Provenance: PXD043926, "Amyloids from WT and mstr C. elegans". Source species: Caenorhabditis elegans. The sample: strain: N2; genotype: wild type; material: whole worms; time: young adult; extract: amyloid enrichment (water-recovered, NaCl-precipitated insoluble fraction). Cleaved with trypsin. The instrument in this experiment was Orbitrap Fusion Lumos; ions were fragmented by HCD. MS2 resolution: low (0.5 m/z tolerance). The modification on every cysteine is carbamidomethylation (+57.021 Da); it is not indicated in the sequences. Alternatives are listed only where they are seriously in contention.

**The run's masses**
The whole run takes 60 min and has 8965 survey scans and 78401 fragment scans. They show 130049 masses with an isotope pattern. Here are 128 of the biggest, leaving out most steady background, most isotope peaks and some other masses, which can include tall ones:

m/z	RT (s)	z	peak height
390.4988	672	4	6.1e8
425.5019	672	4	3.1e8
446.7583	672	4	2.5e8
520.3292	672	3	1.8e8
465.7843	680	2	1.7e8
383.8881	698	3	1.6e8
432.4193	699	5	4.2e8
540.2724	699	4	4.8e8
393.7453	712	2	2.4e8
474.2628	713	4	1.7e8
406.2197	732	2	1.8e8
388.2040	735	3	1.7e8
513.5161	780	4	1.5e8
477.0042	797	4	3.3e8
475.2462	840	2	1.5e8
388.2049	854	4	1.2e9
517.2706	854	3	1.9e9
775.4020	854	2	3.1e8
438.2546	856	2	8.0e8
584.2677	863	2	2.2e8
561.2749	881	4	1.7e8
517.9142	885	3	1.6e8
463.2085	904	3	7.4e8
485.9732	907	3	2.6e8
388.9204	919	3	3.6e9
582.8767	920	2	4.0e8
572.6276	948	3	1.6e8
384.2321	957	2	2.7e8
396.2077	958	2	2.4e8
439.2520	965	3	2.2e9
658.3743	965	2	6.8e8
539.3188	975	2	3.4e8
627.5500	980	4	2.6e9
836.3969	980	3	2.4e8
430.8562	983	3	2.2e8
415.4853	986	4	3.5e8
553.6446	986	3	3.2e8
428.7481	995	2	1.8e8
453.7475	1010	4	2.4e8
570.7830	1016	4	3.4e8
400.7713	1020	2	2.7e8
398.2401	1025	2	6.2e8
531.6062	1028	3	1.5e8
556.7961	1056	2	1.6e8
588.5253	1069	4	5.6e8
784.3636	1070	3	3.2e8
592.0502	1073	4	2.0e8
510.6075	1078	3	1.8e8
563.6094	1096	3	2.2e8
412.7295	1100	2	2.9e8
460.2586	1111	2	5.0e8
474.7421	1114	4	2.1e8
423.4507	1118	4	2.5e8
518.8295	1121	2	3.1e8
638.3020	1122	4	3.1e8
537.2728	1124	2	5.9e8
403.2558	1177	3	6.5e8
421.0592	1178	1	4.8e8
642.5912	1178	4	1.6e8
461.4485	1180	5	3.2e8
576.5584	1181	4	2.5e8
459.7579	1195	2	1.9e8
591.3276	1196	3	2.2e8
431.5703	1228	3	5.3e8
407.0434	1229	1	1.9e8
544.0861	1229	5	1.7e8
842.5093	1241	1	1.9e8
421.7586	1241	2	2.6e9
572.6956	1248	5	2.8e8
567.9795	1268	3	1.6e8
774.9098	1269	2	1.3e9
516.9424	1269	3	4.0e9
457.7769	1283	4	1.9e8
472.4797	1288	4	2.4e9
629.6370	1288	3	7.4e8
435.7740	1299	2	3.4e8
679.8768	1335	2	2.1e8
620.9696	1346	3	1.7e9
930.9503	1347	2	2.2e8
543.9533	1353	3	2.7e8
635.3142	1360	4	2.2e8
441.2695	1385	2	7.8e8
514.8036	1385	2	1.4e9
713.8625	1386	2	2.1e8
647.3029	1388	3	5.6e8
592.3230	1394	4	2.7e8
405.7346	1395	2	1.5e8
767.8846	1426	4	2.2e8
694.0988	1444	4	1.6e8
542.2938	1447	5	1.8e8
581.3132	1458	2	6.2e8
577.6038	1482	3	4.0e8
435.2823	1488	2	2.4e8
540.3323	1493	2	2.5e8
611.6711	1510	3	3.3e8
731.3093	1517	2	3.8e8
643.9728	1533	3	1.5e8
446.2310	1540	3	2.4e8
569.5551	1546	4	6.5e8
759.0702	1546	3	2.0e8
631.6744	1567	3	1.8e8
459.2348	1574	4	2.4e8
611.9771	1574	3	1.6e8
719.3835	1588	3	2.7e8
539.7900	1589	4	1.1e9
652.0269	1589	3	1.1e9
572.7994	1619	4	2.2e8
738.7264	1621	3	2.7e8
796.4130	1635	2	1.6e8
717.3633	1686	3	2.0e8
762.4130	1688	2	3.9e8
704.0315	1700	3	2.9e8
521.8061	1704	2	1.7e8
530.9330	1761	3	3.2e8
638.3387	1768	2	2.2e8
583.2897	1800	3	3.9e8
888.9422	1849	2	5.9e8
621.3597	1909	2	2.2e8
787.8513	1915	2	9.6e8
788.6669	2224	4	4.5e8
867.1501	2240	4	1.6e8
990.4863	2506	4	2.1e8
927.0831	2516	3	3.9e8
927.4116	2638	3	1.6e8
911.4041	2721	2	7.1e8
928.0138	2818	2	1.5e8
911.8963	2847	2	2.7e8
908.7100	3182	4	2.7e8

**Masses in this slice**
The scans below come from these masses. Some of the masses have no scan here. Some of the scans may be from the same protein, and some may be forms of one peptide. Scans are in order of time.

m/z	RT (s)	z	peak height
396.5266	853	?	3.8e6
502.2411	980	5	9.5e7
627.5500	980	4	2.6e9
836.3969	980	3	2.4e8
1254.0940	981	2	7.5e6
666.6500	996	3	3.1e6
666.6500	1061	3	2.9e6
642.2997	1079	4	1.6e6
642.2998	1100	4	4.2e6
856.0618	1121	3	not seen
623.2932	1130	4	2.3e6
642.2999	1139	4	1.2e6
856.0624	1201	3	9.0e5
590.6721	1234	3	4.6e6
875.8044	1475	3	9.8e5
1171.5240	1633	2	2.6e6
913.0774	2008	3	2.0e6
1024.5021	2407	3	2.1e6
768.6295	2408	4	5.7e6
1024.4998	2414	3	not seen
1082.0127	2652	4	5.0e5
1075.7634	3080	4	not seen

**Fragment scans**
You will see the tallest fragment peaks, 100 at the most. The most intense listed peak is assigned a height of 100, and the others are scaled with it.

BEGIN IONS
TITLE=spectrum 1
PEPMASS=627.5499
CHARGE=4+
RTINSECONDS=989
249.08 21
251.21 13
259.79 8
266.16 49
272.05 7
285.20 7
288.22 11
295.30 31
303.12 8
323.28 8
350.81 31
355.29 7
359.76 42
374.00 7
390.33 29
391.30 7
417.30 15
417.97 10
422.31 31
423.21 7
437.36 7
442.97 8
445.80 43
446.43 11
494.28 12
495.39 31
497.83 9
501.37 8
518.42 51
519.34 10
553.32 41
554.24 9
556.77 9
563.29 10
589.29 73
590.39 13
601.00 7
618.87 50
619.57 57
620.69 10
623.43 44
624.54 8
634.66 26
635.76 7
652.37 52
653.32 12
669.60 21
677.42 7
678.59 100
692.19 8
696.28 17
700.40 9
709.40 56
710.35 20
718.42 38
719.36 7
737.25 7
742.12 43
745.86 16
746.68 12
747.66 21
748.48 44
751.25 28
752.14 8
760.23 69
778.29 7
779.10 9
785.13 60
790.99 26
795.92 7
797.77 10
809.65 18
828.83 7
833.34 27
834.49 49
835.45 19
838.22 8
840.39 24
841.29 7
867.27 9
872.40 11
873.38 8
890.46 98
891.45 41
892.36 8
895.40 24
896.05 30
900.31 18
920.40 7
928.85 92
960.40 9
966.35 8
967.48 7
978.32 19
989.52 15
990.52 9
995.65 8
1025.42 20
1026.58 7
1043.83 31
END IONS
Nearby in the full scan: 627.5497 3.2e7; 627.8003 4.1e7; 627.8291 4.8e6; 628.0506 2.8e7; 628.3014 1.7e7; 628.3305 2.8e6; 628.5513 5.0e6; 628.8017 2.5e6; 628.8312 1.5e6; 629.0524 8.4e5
Proposed sequence: HQGVMVGMGQKDSYVGDEAQSKR
Chance of being right: 99%
From: Actin-4 (act-4, P10986) (or a close relative)
Peaks accounted for:
678.59 → b13²⁺
890.46 → y8
928.85 → y17²⁺
589.29 → y5
760.23 → b14²⁺
709.40 → b7
652.37 → b6
518.42 → y4
266.16 → b2
834.49 → y15²⁺
623.43 → prec-H2O⁴⁺
742.12 → y13²⁺
445.80 → y8²⁺
359.76 → y6²⁺
553.32 → b5
891.45 → y8 13C
718.42 → y6
422.31 → b4
495.39 → y9²⁺ or y13³⁺
1043.83 → y19²⁺
295.30 → y5²⁺ or a3
390.33 → y3
833.34 → y7
895.40 → b17²⁺
840.39 → b8
1025.42 → b10
710.35 → b7 13C
978.32 → y18²⁺
900.31 → y16²⁺
809.65 → b15²⁺
417.30 → y7²⁺
989.52 → y9
590.39 → y5 13C
653.32 → b6 13C
519.34 → y4 13C
990.52 → y9 13C
700.40 → y6-H2O
554.24 → b5 13C
303.12 → y2
323.28 → b3
838.22 → b16²⁺
259.79 → y4²⁺
995.65 → b19²⁺
719.36 → y6 13C
285.20 → y2-H2O
391.30 → y3 13C
355.29 → b7²⁺
1026.58 → b10 13C
423.21 → b4 13C
841.29 → b8 13C

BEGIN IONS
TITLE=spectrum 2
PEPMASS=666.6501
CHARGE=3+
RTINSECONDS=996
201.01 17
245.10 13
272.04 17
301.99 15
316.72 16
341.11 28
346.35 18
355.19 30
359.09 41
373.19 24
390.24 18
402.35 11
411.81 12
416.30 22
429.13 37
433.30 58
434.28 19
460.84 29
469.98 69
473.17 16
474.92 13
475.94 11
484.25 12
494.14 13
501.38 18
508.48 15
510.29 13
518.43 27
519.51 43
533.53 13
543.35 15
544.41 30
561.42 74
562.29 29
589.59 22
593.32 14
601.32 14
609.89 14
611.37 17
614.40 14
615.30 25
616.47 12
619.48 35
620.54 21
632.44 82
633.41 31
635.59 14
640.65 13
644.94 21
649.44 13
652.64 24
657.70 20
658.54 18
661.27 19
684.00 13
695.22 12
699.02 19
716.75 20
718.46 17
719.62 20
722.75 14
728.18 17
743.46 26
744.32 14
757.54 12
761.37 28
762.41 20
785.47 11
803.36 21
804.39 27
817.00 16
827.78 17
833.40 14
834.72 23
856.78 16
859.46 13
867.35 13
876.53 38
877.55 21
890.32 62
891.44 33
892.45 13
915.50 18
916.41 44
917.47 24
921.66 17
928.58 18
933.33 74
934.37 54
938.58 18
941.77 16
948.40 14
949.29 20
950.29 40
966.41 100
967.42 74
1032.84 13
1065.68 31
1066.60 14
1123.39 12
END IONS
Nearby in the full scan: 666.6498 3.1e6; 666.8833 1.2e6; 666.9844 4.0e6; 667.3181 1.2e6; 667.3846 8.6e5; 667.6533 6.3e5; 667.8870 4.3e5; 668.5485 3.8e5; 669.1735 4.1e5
Proposed sequence: VGMGQKDSYVGDEAQSK[Carbamyl]R
Chance of being right: 90%
From: Actin-4 (act-4, P10986) (or a close relative)
Peaks accounted for:
966.41 → b9
632.44 → y5
561.42 → y4
933.33 → y8
967.42 → b9 13C
433.30 → y3
934.37 → y8 13C
359.09 → b7²⁺
950.29 → y17²⁺
876.53 → y7
619.48 → b12²⁺
1065.68 → b10
633.41 → y5 13C
562.29 → y4 13C
761.37 → y6
743.46 → y6-H2O
803.36 → b8
877.55 → y7 13C
719.62 → b14²⁺
434.28 → y3 13C
915.50 → y8-H2O
346.35 → y2
921.66 → y16²⁺
827.78 → y14²⁺
473.17 → b5
601.32 → b6
744.32 → y6-H2O 13C
1066.60 → b10 13C
684.00 → b13²⁺
533.53 → b10²⁺
402.35 → b8²⁺
785.47 → b8-H2O

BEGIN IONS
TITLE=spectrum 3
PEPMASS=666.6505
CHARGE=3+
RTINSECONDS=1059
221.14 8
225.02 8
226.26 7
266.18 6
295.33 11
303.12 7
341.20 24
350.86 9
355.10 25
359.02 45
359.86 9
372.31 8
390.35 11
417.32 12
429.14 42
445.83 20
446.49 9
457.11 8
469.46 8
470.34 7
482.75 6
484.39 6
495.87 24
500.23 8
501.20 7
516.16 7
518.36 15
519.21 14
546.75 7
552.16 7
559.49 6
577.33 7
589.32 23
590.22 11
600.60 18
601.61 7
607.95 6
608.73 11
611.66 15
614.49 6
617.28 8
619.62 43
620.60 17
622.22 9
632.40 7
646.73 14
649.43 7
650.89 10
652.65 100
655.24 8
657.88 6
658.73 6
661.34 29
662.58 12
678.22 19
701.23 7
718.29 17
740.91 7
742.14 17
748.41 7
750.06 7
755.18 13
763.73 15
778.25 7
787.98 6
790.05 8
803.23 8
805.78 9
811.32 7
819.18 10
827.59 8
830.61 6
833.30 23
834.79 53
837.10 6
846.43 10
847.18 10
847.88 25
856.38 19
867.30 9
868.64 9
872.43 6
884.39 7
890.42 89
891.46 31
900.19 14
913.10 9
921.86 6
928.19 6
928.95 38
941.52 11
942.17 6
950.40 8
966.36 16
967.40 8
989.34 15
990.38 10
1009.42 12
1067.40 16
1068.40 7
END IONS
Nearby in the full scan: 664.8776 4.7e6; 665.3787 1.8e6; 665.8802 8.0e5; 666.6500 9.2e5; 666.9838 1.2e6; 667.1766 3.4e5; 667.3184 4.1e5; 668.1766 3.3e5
Proposed sequence: none found

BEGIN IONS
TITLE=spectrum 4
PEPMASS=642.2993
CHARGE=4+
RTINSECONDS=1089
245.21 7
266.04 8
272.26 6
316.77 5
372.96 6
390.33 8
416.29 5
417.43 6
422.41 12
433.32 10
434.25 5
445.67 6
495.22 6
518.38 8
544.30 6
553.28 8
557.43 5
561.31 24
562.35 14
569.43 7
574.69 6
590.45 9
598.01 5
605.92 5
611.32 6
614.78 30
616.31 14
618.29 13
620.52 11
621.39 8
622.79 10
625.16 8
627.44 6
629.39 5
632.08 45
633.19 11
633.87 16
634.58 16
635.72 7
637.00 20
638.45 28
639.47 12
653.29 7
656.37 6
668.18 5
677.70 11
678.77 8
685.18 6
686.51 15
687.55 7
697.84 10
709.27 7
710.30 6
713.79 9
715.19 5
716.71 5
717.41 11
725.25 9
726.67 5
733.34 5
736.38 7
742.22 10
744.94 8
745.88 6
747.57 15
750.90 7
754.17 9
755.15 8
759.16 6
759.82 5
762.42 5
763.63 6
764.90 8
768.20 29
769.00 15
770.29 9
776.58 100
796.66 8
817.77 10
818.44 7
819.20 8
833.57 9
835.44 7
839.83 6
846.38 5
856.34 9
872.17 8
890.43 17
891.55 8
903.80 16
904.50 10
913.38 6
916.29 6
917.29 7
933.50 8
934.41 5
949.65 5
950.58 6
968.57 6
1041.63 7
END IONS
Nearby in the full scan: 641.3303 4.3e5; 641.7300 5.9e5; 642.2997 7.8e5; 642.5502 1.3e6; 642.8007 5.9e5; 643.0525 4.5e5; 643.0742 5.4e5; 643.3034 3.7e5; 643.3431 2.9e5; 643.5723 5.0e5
Proposed sequence: HQGVMVGM[Oxidation]GQKDSYVGDEAQSK[Carbamyl]R
Chance of being right: 50%
Alternative assignments: HQGVM[Oxidation]VGMGQKDSYVGDEAQSK[Carbamyl]R [35%]; something else [15%]
Same sequence; the site is what is uncertain.
From: Actin-4 (act-4, P10986) (or a close relative)
Peaks accounted for under the best match:
632.08 → y5
561.31 → y4
903.80 → b17²⁺
686.51 → b13²⁺
422.41 → b4 or y11-H2O³⁺
633.19 → y5 13C
433.32 → y3
817.77 → b15²⁺
856.34 → b8
933.50 → y8
553.28 → b5
266.04 → b2
709.27 → b7
1041.63 → b10
913.38 → b9
934.41 → y8 13C

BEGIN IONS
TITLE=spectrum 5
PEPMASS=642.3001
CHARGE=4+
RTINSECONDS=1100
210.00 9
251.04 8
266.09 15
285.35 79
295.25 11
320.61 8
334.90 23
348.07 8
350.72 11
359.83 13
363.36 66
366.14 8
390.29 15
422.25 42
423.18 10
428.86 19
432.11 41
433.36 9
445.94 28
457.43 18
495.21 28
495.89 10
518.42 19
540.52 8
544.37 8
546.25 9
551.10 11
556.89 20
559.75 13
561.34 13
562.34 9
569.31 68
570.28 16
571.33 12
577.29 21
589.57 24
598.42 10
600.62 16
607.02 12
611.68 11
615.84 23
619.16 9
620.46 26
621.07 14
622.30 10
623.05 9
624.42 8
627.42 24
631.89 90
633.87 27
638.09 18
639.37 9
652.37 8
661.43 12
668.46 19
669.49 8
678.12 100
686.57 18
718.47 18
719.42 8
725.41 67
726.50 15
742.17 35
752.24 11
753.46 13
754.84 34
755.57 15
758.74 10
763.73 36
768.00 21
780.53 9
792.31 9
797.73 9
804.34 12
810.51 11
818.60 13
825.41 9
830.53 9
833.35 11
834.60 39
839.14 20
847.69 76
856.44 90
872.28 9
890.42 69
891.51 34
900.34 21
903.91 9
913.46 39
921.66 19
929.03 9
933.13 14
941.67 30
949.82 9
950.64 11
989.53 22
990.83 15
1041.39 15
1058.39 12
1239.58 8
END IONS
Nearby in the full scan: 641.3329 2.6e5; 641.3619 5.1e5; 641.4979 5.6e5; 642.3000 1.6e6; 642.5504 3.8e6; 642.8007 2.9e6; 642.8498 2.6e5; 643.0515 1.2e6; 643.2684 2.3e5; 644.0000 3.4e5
Compared with scan 1, the neutral mass is about 59.00 Da heavier. Recurring here: that scan's b4, y3, y4, y6, y7, y8, y8²⁺ and y9. Moved by the same mass, divided by the ion's charge: scan 1's b15²⁺ to 839.14.
Proposed sequence: HQGVM[Oxidation]VGMGQK[Carbamyl]DSYVGDEAQSKR
Chance of being right: 90%
From: Actin-4 (act-4, P10986) (or a close relative)
Peaks accounted for:
678.12 → y12²⁺
856.44 → b8
285.35 → b5²⁺ or y2-H2O
890.42 → y8
569.31 → b5
725.41 → b7
363.36 → b7²⁺
422.25 → b4
913.46 → b9
763.73 → y13²⁺
891.51 → y8 13C
445.94 → y8²⁺
620.46 → y11²⁺
334.90 → b6²⁺
989.53 → y9
839.14 → b15²⁺
518.42 → y4
921.66 → y16²⁺
668.46 → b6
428.86 → b8²⁺
718.47 → y6
457.43 → b9²⁺
570.28 → b5 13C
390.29 → y3
726.50 → b7 13C
266.09 → b2
607.02 → b11²⁺
295.25 → a3 or y5²⁺
833.35 → y7
423.18 → b4 13C
780.53 → b14-H2O²⁺
1239.58 → y11
669.49 → b6 13C
719.42 → y6 13C

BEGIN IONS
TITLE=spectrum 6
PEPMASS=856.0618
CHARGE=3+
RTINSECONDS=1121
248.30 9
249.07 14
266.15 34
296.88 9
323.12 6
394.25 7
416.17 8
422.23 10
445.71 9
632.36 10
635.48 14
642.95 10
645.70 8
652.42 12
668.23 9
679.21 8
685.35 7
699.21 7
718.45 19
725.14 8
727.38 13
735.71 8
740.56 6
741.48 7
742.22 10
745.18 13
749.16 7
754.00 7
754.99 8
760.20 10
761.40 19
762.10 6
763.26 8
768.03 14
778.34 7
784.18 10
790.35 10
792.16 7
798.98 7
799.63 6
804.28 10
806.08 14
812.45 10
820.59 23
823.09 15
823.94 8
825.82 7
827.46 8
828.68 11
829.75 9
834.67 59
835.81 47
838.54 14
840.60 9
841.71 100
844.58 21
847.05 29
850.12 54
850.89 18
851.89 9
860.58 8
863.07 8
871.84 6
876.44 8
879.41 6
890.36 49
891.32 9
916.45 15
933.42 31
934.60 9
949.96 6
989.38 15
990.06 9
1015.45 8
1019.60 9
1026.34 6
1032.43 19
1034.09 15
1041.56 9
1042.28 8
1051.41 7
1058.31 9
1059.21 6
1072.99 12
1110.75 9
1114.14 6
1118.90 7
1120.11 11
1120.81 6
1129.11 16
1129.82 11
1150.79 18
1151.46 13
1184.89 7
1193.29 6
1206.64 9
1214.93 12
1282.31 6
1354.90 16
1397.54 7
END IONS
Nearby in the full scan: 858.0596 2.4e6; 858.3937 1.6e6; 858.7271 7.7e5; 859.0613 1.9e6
The same neutral mass as scan 5, at another charge and at about the same time. A modification may sit on another residue here, which would move the fragments between the two sites. Shared peaks include that scan's b2, b4, b6, b7 and y13²⁺.
Proposed sequence: HQGVM[Oxidation]VGMGQKDSYVGDEAQSK[Carbamyl]R
Chance of being right: 65%
Alternative assignments: HQGVMVGM[Oxidation]GQKDSYVGDEAQSK[Carbamyl]R [10%]; something else [25%]
Same sequence; the site is what is uncertain.
From: Actin-4 (act-4, P10986) (or a close relative), if the peptide is right
Peaks accounted for under the best match:
850.12 → prec-H2O³⁺
266.15 → b2
933.42 → y8
1032.43 → y9
761.40 → y6
916.45 → y8-NH3
249.07 → b2-NH3
768.03 → b14²⁺ or y21³⁺
1151.46 → y21²⁺ or b11-H2O
1072.99 → y19²⁺
1214.93 → y22²⁺
642.95 → b12²⁺
422.23 → b4
632.36 → y5
668.23 → b6
934.60 → y8 13C
1041.56 → b10
763.26 → y13²⁺
725.14 → b7
876.44 → y7
416.17 → y3-NH3
827.46 → y14²⁺
1015.45 → y9-NH3
1397.54 → y12
394.25 → a4
699.21 → y12²⁺
323.12 → b3
949.96 → y17²⁺

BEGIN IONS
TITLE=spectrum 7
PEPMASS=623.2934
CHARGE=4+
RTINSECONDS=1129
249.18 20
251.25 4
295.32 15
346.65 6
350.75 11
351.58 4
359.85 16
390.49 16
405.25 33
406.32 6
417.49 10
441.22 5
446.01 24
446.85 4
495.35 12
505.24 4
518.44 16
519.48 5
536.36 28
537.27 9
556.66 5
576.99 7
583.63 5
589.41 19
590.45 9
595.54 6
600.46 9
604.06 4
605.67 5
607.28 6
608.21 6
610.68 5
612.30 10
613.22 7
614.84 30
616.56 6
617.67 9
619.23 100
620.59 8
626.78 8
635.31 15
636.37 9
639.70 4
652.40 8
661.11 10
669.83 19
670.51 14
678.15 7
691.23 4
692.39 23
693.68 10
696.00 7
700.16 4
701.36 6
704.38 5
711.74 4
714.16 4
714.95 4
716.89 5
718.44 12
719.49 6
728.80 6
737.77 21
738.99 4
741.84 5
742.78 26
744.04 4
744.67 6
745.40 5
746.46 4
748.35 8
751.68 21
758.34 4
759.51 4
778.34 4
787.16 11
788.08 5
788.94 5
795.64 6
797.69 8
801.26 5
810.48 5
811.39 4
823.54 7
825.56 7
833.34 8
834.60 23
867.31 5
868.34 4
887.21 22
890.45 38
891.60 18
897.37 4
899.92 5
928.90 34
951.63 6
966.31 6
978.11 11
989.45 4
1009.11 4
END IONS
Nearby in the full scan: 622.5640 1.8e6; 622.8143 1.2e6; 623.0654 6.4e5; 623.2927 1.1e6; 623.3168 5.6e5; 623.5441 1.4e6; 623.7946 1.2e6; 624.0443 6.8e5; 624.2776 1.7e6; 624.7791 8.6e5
Relative to scan 1, this peptide measures about 17.03 Da lighter. Shared peaks include that scan's y5, y6, y6²⁺, y7²⁺, y8, y8²⁺, y15²⁺ and y17²⁺. Moved by the same mass: scan 1's b2 to 249.18, b4 to 405.25, b5 to 536.36, b6 to 635.31, b7 to 692.39.
Proposed sequence: HQ[Ammonia-loss]GVMVGMGQKDSYVGDEAQSKR
Chance of being right: 70%
Alternative assignments: something else [30%]
From: Actin-4 (act-4, P10986) (or a close relative), if the peptide is right
Peaks accounted for:
619.23 → prec-H2O⁴⁺
890.45 → y8
928.90 → y17²⁺
405.25 → b4
536.36 → b5
446.01 → y8²⁺
834.60 → y15²⁺
692.39 → b7
887.21 → b17²⁺
751.68 → b14²⁺
249.18 → b2
589.41 → y5
669.83 → b13²⁺
891.60 → y8 13C
359.85 → y6²⁺
518.44 → y4
295.32 → y5²⁺
635.31 → b6
718.44 → y6
978.11 → y18²⁺ or b19-H2O²⁺
661.11 → b13-H2O²⁺
417.49 → y7²⁺
590.45 → y5 13C
537.27 → b5 13C
620.59 → y11²⁺
406.32 → b4 13C
719.49 → y6 13C
519.48 → y4 13C

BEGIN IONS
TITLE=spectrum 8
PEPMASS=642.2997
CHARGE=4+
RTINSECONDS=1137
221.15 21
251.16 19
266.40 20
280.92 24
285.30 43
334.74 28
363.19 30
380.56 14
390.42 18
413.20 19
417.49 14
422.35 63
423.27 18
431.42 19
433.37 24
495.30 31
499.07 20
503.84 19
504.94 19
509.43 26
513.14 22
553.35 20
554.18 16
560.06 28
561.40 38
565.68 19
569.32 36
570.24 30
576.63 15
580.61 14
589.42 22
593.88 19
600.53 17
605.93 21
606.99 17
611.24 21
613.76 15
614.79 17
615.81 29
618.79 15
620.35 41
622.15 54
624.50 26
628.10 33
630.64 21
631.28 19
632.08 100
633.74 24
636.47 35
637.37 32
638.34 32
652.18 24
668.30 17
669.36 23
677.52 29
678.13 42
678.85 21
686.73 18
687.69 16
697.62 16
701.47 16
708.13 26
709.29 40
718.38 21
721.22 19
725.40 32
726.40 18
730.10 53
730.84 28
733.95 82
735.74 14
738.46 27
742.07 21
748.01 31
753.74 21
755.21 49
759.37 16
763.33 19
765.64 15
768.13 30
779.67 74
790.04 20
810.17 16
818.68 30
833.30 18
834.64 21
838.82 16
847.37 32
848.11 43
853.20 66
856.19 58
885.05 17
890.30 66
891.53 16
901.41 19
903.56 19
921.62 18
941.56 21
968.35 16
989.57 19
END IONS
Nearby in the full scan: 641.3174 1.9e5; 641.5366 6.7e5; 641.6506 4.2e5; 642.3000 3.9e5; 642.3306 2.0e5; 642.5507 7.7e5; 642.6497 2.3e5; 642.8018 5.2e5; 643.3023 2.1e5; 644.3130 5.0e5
The same precursor as scan 5. Recurring here: that scan's y3, y6, y7, y8, y11²⁺, y12²⁺, y13²⁺ and y16²⁺.
Proposed sequence: HQGVM[Oxidation]VGMGQK[Carbamyl]DSYVGDEAQSKR
Chance of being right: 80%
Alternative assignments: HQGVMVGM[Oxidation]GQK[Carbamyl]DSYVGDEAQSKR [10%]; something else [10%]
Same sequence; the site is what is uncertain.
From: Actin-4 (act-4, P10986) (or a close relative)
Peaks accounted for under the best match:
890.30 → y8
422.35 → b4
856.19 → y15²⁺
285.30 → b5²⁺ or y2-H2O
678.13 → y12²⁺
620.35 → y11²⁺
569.32 → b5
725.40 → b7
708.13 → b13²⁺
589.42 → y5
718.38 → y6
763.33 → y13²⁺
989.57 → y9 or b18²⁺
423.27 → b4 13C
726.40 → b7 13C
921.62 → y16²⁺
833.30 → y7
390.42 → y3
668.30 → b6

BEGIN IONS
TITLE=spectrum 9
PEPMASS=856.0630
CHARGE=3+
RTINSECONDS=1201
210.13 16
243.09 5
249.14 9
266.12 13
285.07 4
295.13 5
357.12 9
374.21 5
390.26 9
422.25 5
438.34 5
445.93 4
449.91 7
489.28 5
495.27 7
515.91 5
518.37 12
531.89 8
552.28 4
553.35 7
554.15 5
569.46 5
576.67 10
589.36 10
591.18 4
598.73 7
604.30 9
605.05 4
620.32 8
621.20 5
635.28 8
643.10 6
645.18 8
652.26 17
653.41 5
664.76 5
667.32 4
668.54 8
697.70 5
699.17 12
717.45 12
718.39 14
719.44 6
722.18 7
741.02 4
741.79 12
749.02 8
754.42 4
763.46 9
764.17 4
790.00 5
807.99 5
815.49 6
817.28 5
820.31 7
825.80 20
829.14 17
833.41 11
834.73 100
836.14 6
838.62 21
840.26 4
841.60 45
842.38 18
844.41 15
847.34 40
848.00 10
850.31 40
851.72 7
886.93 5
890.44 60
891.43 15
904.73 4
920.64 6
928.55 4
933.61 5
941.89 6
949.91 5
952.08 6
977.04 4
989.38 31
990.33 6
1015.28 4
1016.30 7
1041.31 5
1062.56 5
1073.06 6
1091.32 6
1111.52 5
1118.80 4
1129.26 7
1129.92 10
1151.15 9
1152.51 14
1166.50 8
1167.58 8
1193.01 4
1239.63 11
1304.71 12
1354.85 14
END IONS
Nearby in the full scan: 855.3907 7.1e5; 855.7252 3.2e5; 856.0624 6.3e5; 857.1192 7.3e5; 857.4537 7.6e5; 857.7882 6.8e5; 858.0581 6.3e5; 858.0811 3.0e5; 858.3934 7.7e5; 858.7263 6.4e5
The same neutral mass as scan 5, at another charge, but 2 min later. The peaks in common include scan 5's y3, y4, y6, y7, y8, y11, y11²⁺ and y13²⁺.
Proposed sequence: HQGVM[Oxidation]VGMGQK[Carbamyl]DSYVGDEAQSKR
Chance of being right: 50%
Alternative assignments: HQGVMVGM[Oxidation]GQK[Carbamyl]DSYVGDEAQSKR [35%]; something else [15%]
Same sequence; the site is what is uncertain.
From: Actin-4 (act-4, P10986) (or a close relative)
Peaks accounted for under the best match:
890.44 → y8
850.31 → prec-H2O³⁺
989.38 → b18²⁺ or y9
891.43 → y8 13C
1152.51 → y10
718.39 → y6
266.12 → b2
518.37 → y4
1239.63 → y11
833.41 → y7
589.36 → y5
249.14 → b2-NH3
390.26 → y3
763.46 → y13²⁺
1151.15 → y21²⁺
620.32 → y11²⁺
495.27 → y9²⁺
719.44 → y6 13C
815.49 → y7-H2O
1073.06 → y19²⁺
422.25 → b4
949.91 → y17²⁺

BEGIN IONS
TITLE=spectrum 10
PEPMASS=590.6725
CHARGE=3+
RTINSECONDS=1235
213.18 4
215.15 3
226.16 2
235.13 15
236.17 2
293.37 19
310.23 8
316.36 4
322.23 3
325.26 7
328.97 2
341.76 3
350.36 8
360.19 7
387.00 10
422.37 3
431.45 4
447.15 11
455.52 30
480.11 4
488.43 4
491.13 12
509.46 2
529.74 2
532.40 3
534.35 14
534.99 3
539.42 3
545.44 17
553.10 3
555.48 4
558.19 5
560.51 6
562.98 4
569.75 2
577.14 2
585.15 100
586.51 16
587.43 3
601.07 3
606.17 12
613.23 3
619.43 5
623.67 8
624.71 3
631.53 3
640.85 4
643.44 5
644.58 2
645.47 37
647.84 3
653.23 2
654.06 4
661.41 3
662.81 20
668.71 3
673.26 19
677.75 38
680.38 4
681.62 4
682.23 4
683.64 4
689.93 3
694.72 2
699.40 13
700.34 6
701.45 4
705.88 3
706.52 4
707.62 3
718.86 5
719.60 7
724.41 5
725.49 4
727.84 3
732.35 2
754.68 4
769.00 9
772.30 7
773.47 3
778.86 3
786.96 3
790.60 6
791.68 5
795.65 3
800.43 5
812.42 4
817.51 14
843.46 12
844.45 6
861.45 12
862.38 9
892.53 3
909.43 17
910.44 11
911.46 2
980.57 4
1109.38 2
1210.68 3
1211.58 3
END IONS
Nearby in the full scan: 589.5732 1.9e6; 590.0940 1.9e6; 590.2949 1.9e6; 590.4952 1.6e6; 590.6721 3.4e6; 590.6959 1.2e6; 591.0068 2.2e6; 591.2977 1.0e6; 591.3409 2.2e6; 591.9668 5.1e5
Proposed sequence: HPVLLTEAPLNPKANR
Chance of being right: 99%
From: Actin-4 (act-4, P10986) (or a close relative)
Peaks accounted for:
585.15 → y5
455.52 → y8²⁺
662.81 → y12²⁺
293.37 → y5²⁺
909.43 → y8
235.13 → b2
699.40 → y6
606.17 → y11²⁺
843.46 → b8-H2O
491.13 → y9²⁺
861.45 → b8
910.44 → y8 13C
447.15 → b4
350.36 → y6²⁺
360.19 → y3
700.34 → y6 13C
844.45 → b8-H2O 13C
812.42 → y7
980.57 → y9
1210.68 → y11
661.41 → b6

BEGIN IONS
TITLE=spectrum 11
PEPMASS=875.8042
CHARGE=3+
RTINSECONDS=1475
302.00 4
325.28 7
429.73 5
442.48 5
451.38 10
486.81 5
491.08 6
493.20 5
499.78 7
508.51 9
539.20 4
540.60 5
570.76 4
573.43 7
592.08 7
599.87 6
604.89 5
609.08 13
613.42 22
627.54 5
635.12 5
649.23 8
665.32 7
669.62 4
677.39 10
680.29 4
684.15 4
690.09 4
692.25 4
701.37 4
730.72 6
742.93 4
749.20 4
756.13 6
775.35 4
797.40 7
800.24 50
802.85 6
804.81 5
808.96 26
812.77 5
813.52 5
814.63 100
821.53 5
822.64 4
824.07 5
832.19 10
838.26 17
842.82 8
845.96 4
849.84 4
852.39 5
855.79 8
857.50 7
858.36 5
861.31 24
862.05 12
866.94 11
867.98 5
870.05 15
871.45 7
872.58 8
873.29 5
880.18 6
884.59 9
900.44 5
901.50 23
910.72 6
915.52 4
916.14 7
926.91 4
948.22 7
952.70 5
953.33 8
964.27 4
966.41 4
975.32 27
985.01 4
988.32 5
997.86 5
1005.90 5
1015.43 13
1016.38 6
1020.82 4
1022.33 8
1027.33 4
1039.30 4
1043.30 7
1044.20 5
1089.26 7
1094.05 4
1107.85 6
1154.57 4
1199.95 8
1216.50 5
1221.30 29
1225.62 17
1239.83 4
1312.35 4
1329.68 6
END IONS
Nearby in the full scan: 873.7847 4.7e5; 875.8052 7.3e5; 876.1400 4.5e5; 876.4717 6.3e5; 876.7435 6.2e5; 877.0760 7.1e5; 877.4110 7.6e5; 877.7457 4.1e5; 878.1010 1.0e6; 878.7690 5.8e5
Proposed sequence: IAPEEHPVLLTEAPLNPK[Carbamyl]SNREK
Chance of being right: 85%
Alternative assignments: something else [15%]
From: a variant or close relative of Actin-4 (act-4, P10986)
Peaks accounted for:
814.63 → y21³⁺
1221.30 → y21²⁺
975.32 → y17²⁺
901.50 → y7
613.42 → y10²⁺
838.26 → y22³⁺
1225.62 → y10
870.05 → prec-H2O³⁺
1015.43 → y8
677.39 → b6
451.38 → y7²⁺
884.59 → y7-NH3
508.51 → y8²⁺
649.23 → y11²⁺ or a6
1016.38 → y8 13C
1329.68 → b12
873.29 → b8

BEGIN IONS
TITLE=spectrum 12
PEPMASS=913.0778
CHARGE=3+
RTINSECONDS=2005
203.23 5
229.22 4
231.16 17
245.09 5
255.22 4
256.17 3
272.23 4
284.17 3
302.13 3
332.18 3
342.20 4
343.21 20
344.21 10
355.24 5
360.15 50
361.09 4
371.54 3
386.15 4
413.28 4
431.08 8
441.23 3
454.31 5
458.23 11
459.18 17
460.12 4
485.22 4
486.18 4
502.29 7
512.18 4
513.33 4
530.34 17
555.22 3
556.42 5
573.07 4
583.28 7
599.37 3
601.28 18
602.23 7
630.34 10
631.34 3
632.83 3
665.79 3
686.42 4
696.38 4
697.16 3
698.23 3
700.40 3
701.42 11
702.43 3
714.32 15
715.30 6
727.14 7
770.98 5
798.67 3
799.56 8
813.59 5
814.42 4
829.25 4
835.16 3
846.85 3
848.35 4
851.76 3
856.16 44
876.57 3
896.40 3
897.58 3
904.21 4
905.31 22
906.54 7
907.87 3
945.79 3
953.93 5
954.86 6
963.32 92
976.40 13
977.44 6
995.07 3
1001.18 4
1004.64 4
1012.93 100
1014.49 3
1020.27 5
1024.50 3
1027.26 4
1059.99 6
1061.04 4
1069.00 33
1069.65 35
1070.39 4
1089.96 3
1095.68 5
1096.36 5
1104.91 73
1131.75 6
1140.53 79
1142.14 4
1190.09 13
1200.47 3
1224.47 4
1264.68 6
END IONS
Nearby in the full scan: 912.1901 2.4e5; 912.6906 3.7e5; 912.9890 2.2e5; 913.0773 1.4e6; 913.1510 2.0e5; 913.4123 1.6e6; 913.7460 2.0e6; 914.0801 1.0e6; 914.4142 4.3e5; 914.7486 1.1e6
Proposed sequence: DDEVAALVVDNGSGMCKAGFAGDDAPR
Chance of being right: 99%
From: Actin-4 (act-4, P10986) (or a close relative)
Peaks accounted for:
1012.93 → y20²⁺
963.32 → y19²⁺
1140.53 → b23²⁺ or y23²⁺
1104.91 → y22²⁺
360.15 → b3
856.16 → y17²⁺
1069.00 → y21²⁺
905.31 → y9
343.21 → y3
601.28 → b6
231.16 → b2
459.18 → b4
530.34 → b5
714.32 → b7
976.40 → y10
701.42 → y7
458.23 → y4
630.34 → y6
602.23 → b6 13C
583.28 → b6-H2O
1264.68 → y12
977.44 → y10 13C
715.30 → b7 13C
255.22 → y2-NH3
272.23 → y2
460.12 → b4 13C
361.09 → b3 13C
512.18 → b5-H2O
848.35 → y8
696.38 → b7-H2O
702.43 → y7 13C
332.18 → a3
631.34 → y6 13C

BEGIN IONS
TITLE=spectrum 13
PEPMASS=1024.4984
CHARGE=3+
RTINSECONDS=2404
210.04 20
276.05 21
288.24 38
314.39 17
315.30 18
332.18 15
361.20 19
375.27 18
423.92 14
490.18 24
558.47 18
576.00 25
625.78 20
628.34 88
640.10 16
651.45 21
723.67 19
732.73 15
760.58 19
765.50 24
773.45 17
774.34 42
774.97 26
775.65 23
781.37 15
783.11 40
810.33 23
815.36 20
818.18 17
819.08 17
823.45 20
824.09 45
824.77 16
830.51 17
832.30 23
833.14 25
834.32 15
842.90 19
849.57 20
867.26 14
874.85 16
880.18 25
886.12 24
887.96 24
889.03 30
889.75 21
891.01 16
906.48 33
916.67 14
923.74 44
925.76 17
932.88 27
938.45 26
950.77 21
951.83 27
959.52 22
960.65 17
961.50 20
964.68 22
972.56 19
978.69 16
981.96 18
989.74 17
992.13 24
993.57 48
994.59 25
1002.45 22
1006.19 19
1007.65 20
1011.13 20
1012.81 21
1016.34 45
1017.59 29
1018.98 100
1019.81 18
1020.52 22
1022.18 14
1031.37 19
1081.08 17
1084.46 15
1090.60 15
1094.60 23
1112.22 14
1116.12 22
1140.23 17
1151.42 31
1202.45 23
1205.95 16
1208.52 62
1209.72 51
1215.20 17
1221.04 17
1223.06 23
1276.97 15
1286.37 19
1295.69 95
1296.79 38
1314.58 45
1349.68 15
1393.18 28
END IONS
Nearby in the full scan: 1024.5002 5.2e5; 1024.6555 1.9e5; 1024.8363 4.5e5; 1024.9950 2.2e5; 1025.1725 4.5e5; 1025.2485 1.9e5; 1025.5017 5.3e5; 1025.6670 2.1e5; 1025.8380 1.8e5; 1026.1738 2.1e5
Proposed sequence: CDVDIRKDLYANTVLSGGTSMFPGIADR
Chance of being right: 99%
From: a variant or close relative of Actin-4 (act-4, P10986)
Peaks accounted for:
1295.69 → y13
628.34 → y6
1208.52 → y12
1209.72 → y12 13C
993.57 → y9
923.74 → b16-H2O²⁺
783.11 → b13²⁺
1296.79 → y13 13C
906.48 → y8
1151.42 → y11
994.59 → y9 13C
490.18 → b4
1094.60 → y10
1002.45 → b8
276.05 → b2
361.20 → y3
375.27 → b3
558.47 → b9²⁺
989.74 → b18²⁺
640.10 → b10²⁺
1349.68 → b11

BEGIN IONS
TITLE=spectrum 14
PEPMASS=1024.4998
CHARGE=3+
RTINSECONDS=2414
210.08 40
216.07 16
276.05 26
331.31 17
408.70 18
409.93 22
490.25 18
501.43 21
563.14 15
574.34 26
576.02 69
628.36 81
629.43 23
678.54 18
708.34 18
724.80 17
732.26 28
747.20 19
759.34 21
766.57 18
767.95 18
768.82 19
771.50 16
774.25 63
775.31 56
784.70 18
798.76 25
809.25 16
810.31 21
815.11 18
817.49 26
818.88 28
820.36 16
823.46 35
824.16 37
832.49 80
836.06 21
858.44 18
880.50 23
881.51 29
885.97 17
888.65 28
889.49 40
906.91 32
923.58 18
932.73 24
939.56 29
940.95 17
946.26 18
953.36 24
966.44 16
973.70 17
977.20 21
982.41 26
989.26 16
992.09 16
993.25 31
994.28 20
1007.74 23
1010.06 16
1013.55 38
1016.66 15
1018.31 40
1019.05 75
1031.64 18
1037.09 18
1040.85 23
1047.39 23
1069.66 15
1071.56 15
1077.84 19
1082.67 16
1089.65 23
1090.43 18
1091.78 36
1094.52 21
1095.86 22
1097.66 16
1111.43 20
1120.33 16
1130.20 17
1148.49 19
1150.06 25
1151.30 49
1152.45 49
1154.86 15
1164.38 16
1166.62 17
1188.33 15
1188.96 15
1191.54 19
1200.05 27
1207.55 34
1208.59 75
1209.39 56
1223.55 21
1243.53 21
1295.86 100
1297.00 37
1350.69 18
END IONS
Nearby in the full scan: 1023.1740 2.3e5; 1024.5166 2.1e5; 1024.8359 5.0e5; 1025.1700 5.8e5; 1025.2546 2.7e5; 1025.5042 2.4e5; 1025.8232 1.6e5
Same precursor as scan 13 and at about the same time. The peaks in common include that scan's b2, b4, y6, y9, y10, y11, y12 and y13.
Proposed sequence: CDVDIRKDLYANTVLSGGTSMFPGIADR
Chance of being right: 99%
From: a variant or close relative of Actin-4 (act-4, P10986)
Peaks accounted for:
1295.86 → y13
628.36 → y6
832.49 → b14²⁺
1208.59 → y12
1209.39 → y12 13C
1151.30 → y11
1297.00 → y13 13C
993.25 → y9
276.05 → b2
932.73 → b16²⁺
629.43 → y6 13C
759.34 → b6
1094.52 → y10
994.28 → y9 13C
1191.54 → y12-NH3
490.25 → b4

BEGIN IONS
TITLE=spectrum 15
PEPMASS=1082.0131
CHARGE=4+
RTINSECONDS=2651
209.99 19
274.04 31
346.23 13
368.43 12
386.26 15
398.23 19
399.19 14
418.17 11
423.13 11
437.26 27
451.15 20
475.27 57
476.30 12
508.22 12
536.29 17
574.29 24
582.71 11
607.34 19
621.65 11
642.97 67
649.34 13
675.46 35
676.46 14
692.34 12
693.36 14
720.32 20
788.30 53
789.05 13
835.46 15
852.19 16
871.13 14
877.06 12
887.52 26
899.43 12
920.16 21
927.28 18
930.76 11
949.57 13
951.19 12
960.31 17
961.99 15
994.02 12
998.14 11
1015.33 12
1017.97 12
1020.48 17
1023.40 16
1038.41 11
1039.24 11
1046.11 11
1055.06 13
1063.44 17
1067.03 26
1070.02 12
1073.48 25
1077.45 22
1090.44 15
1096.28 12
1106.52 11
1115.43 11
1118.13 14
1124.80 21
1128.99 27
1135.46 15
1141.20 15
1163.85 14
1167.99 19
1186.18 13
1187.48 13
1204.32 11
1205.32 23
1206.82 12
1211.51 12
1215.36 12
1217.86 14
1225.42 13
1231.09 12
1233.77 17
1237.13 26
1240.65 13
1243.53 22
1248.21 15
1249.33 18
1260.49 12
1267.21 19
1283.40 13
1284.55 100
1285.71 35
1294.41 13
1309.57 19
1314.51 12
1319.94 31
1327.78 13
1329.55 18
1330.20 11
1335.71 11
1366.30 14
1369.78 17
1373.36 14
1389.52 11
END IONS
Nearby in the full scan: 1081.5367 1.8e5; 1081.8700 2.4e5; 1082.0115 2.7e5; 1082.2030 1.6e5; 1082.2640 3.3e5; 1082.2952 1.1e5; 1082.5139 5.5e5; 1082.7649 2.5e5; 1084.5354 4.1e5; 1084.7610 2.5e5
Proposed sequence: LCYVALDFEQEM[Oxidation]ATAASSSSLEKSYELPDGQVITVGNER selected as M+1
Chance of being right: 98%
From: Actin-4 (act-4, P10986) (or a close relative)
Peaks accounted for:
1284.55 → y12
642.97 → y12²⁺
475.27 → y4
788.30 → y7
1285.71 → y12 13C
675.46 → y6
274.04 → b2
437.26 → b3
887.52 → y8
574.29 → y5
1077.45 → prec-H2O⁴⁺
720.32 → b6
607.34 → b5
536.29 → b4
1369.78 → y26²⁺
1248.21 → y23²⁺
835.46 → b7
676.46 → y6 13C
1187.48 → y11
476.30 → y4 13C
418.17 → y3
1046.11 → b19²⁺

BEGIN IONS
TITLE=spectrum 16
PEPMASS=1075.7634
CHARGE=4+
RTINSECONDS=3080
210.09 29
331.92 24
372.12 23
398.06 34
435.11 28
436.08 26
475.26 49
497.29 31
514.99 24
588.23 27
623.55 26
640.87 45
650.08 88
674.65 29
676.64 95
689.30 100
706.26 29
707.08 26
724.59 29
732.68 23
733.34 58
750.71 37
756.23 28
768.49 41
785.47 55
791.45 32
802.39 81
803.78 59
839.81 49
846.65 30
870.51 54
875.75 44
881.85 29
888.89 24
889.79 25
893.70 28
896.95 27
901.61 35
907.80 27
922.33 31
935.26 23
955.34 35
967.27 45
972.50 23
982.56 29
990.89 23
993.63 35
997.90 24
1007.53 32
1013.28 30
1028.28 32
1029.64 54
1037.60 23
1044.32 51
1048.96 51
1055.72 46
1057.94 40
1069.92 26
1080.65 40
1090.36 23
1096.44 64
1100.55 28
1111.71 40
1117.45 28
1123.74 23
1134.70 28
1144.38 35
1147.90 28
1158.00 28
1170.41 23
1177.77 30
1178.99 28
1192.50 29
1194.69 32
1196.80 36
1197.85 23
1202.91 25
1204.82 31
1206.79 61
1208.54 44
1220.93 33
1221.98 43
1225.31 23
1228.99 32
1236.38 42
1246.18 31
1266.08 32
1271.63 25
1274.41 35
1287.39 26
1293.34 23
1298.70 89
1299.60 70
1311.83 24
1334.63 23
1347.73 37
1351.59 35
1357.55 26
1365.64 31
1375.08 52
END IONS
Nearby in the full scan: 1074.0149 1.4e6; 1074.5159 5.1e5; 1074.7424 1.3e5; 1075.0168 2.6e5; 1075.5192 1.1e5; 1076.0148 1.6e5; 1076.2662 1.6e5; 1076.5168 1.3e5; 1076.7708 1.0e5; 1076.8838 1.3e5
Proposed sequence: LCYVAHDFESELAAAASSSSLEK[Carbamyl]SYELPDGQVITIGNER
Chance of being right: 35%
Alternative assignments: something else [65%]
From: a variant or close relative of Actin-4 (act-4, P10986), if the peptide is right
Peaks accounted for:
689.30 → y6
1298.70 → y12
802.39 → y7
1299.60 → y12 13C
1029.64 → y9
1048.96 → b20²⁺
475.26 → y4
768.49 → b13²⁺
1347.73 → y25²⁺
1351.59 → b11
901.61 → y8
1117.45 → b9-H2O
588.23 → y5
1170.41 → b22²⁺

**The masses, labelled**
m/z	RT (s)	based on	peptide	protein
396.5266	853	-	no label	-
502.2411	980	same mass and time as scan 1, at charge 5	HQGVMVGMGQKDSYVGDEAQSKR	act-4 (or a close relative)
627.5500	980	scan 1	HQGVMVGMGQKDSYVGDEAQSKR	act-4 (or a close relative)
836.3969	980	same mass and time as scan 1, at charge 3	HQGVMVGMGQKDSYVGDEAQSKR	act-4 (or a close relative)
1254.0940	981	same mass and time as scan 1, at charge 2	HQGVMVGMGQKDSYVGDEAQSKR	act-4 (or a close relative)
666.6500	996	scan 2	VGMGQKDSYVGDEAQSK[Carbamyl]R	act-4 (or a close relative)
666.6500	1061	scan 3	no label	-
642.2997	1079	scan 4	HQGVMVGM[Oxidation]GQKDSYVGDEAQSK[Carbamyl]R (site uncertain)	act-4 (or a close relative)
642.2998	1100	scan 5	HQGVM[Oxidation]VGMGQK[Carbamyl]DSYVGDEAQSKR	act-4 (or a close relative)
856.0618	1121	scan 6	HQGVM[Oxidation]VGMGQKDSYVGDEAQSK[Carbamyl]R (uncertain)	act-4 (or a close relative), if the peptide is right
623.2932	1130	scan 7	HQ[Ammonia-loss]GVMVGMGQKDSYVGDEAQSKR (uncertain)	act-4 (or a close relative), if the peptide is right
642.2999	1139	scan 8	HQGVM[Oxidation]VGMGQK[Carbamyl]DSYVGDEAQSKR (site uncertain)	act-4 (or a close relative)
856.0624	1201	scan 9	HQGVM[Oxidation]VGMGQK[Carbamyl]DSYVGDEAQSKR (site uncertain)	act-4 (or a close relative)
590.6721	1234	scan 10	HPVLLTEAPLNPKANR	act-4 (or a close relative)
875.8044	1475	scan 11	IAPEEHPVLLTEAPLNPK[Carbamyl]SNREK	a variant or close relative of act-4
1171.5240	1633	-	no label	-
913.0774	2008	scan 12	DDEVAALVVDNGSGMCKAGFAGDDAPR	act-4 (or a close relative)
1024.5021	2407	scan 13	CDVDIRKDLYANTVLSGGTSMFPGIADR	a variant or close relative of act-4
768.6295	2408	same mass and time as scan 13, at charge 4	CDVDIRKDLYANTVLSGGTSMFPGIADR	a variant or close relative of act-4
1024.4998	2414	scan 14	CDVDIRKDLYANTVLSGGTSMFPGIADR	a variant or close relative of act-4
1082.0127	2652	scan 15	LCYVALDFEQEM[Oxidation]ATAASSSSLEKSYELPDGQVITVGNER selected as M+1	act-4 (or a close relative)
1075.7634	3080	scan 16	LCYVAHDFESELAAAASSSSLEK[Carbamyl]SYELPDGQVITIGNER (only a guess)	a variant or close relative of act-4, if the peptide is right

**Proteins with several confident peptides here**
- Scans 1, 2, 4, 5, 8, 9, 10, 11, 12, 13, 14 and 15: 7 peptides of Actin-4 (act-4, P10986) or of its close relatives. Scans 6, 7 and 16 may belong here too.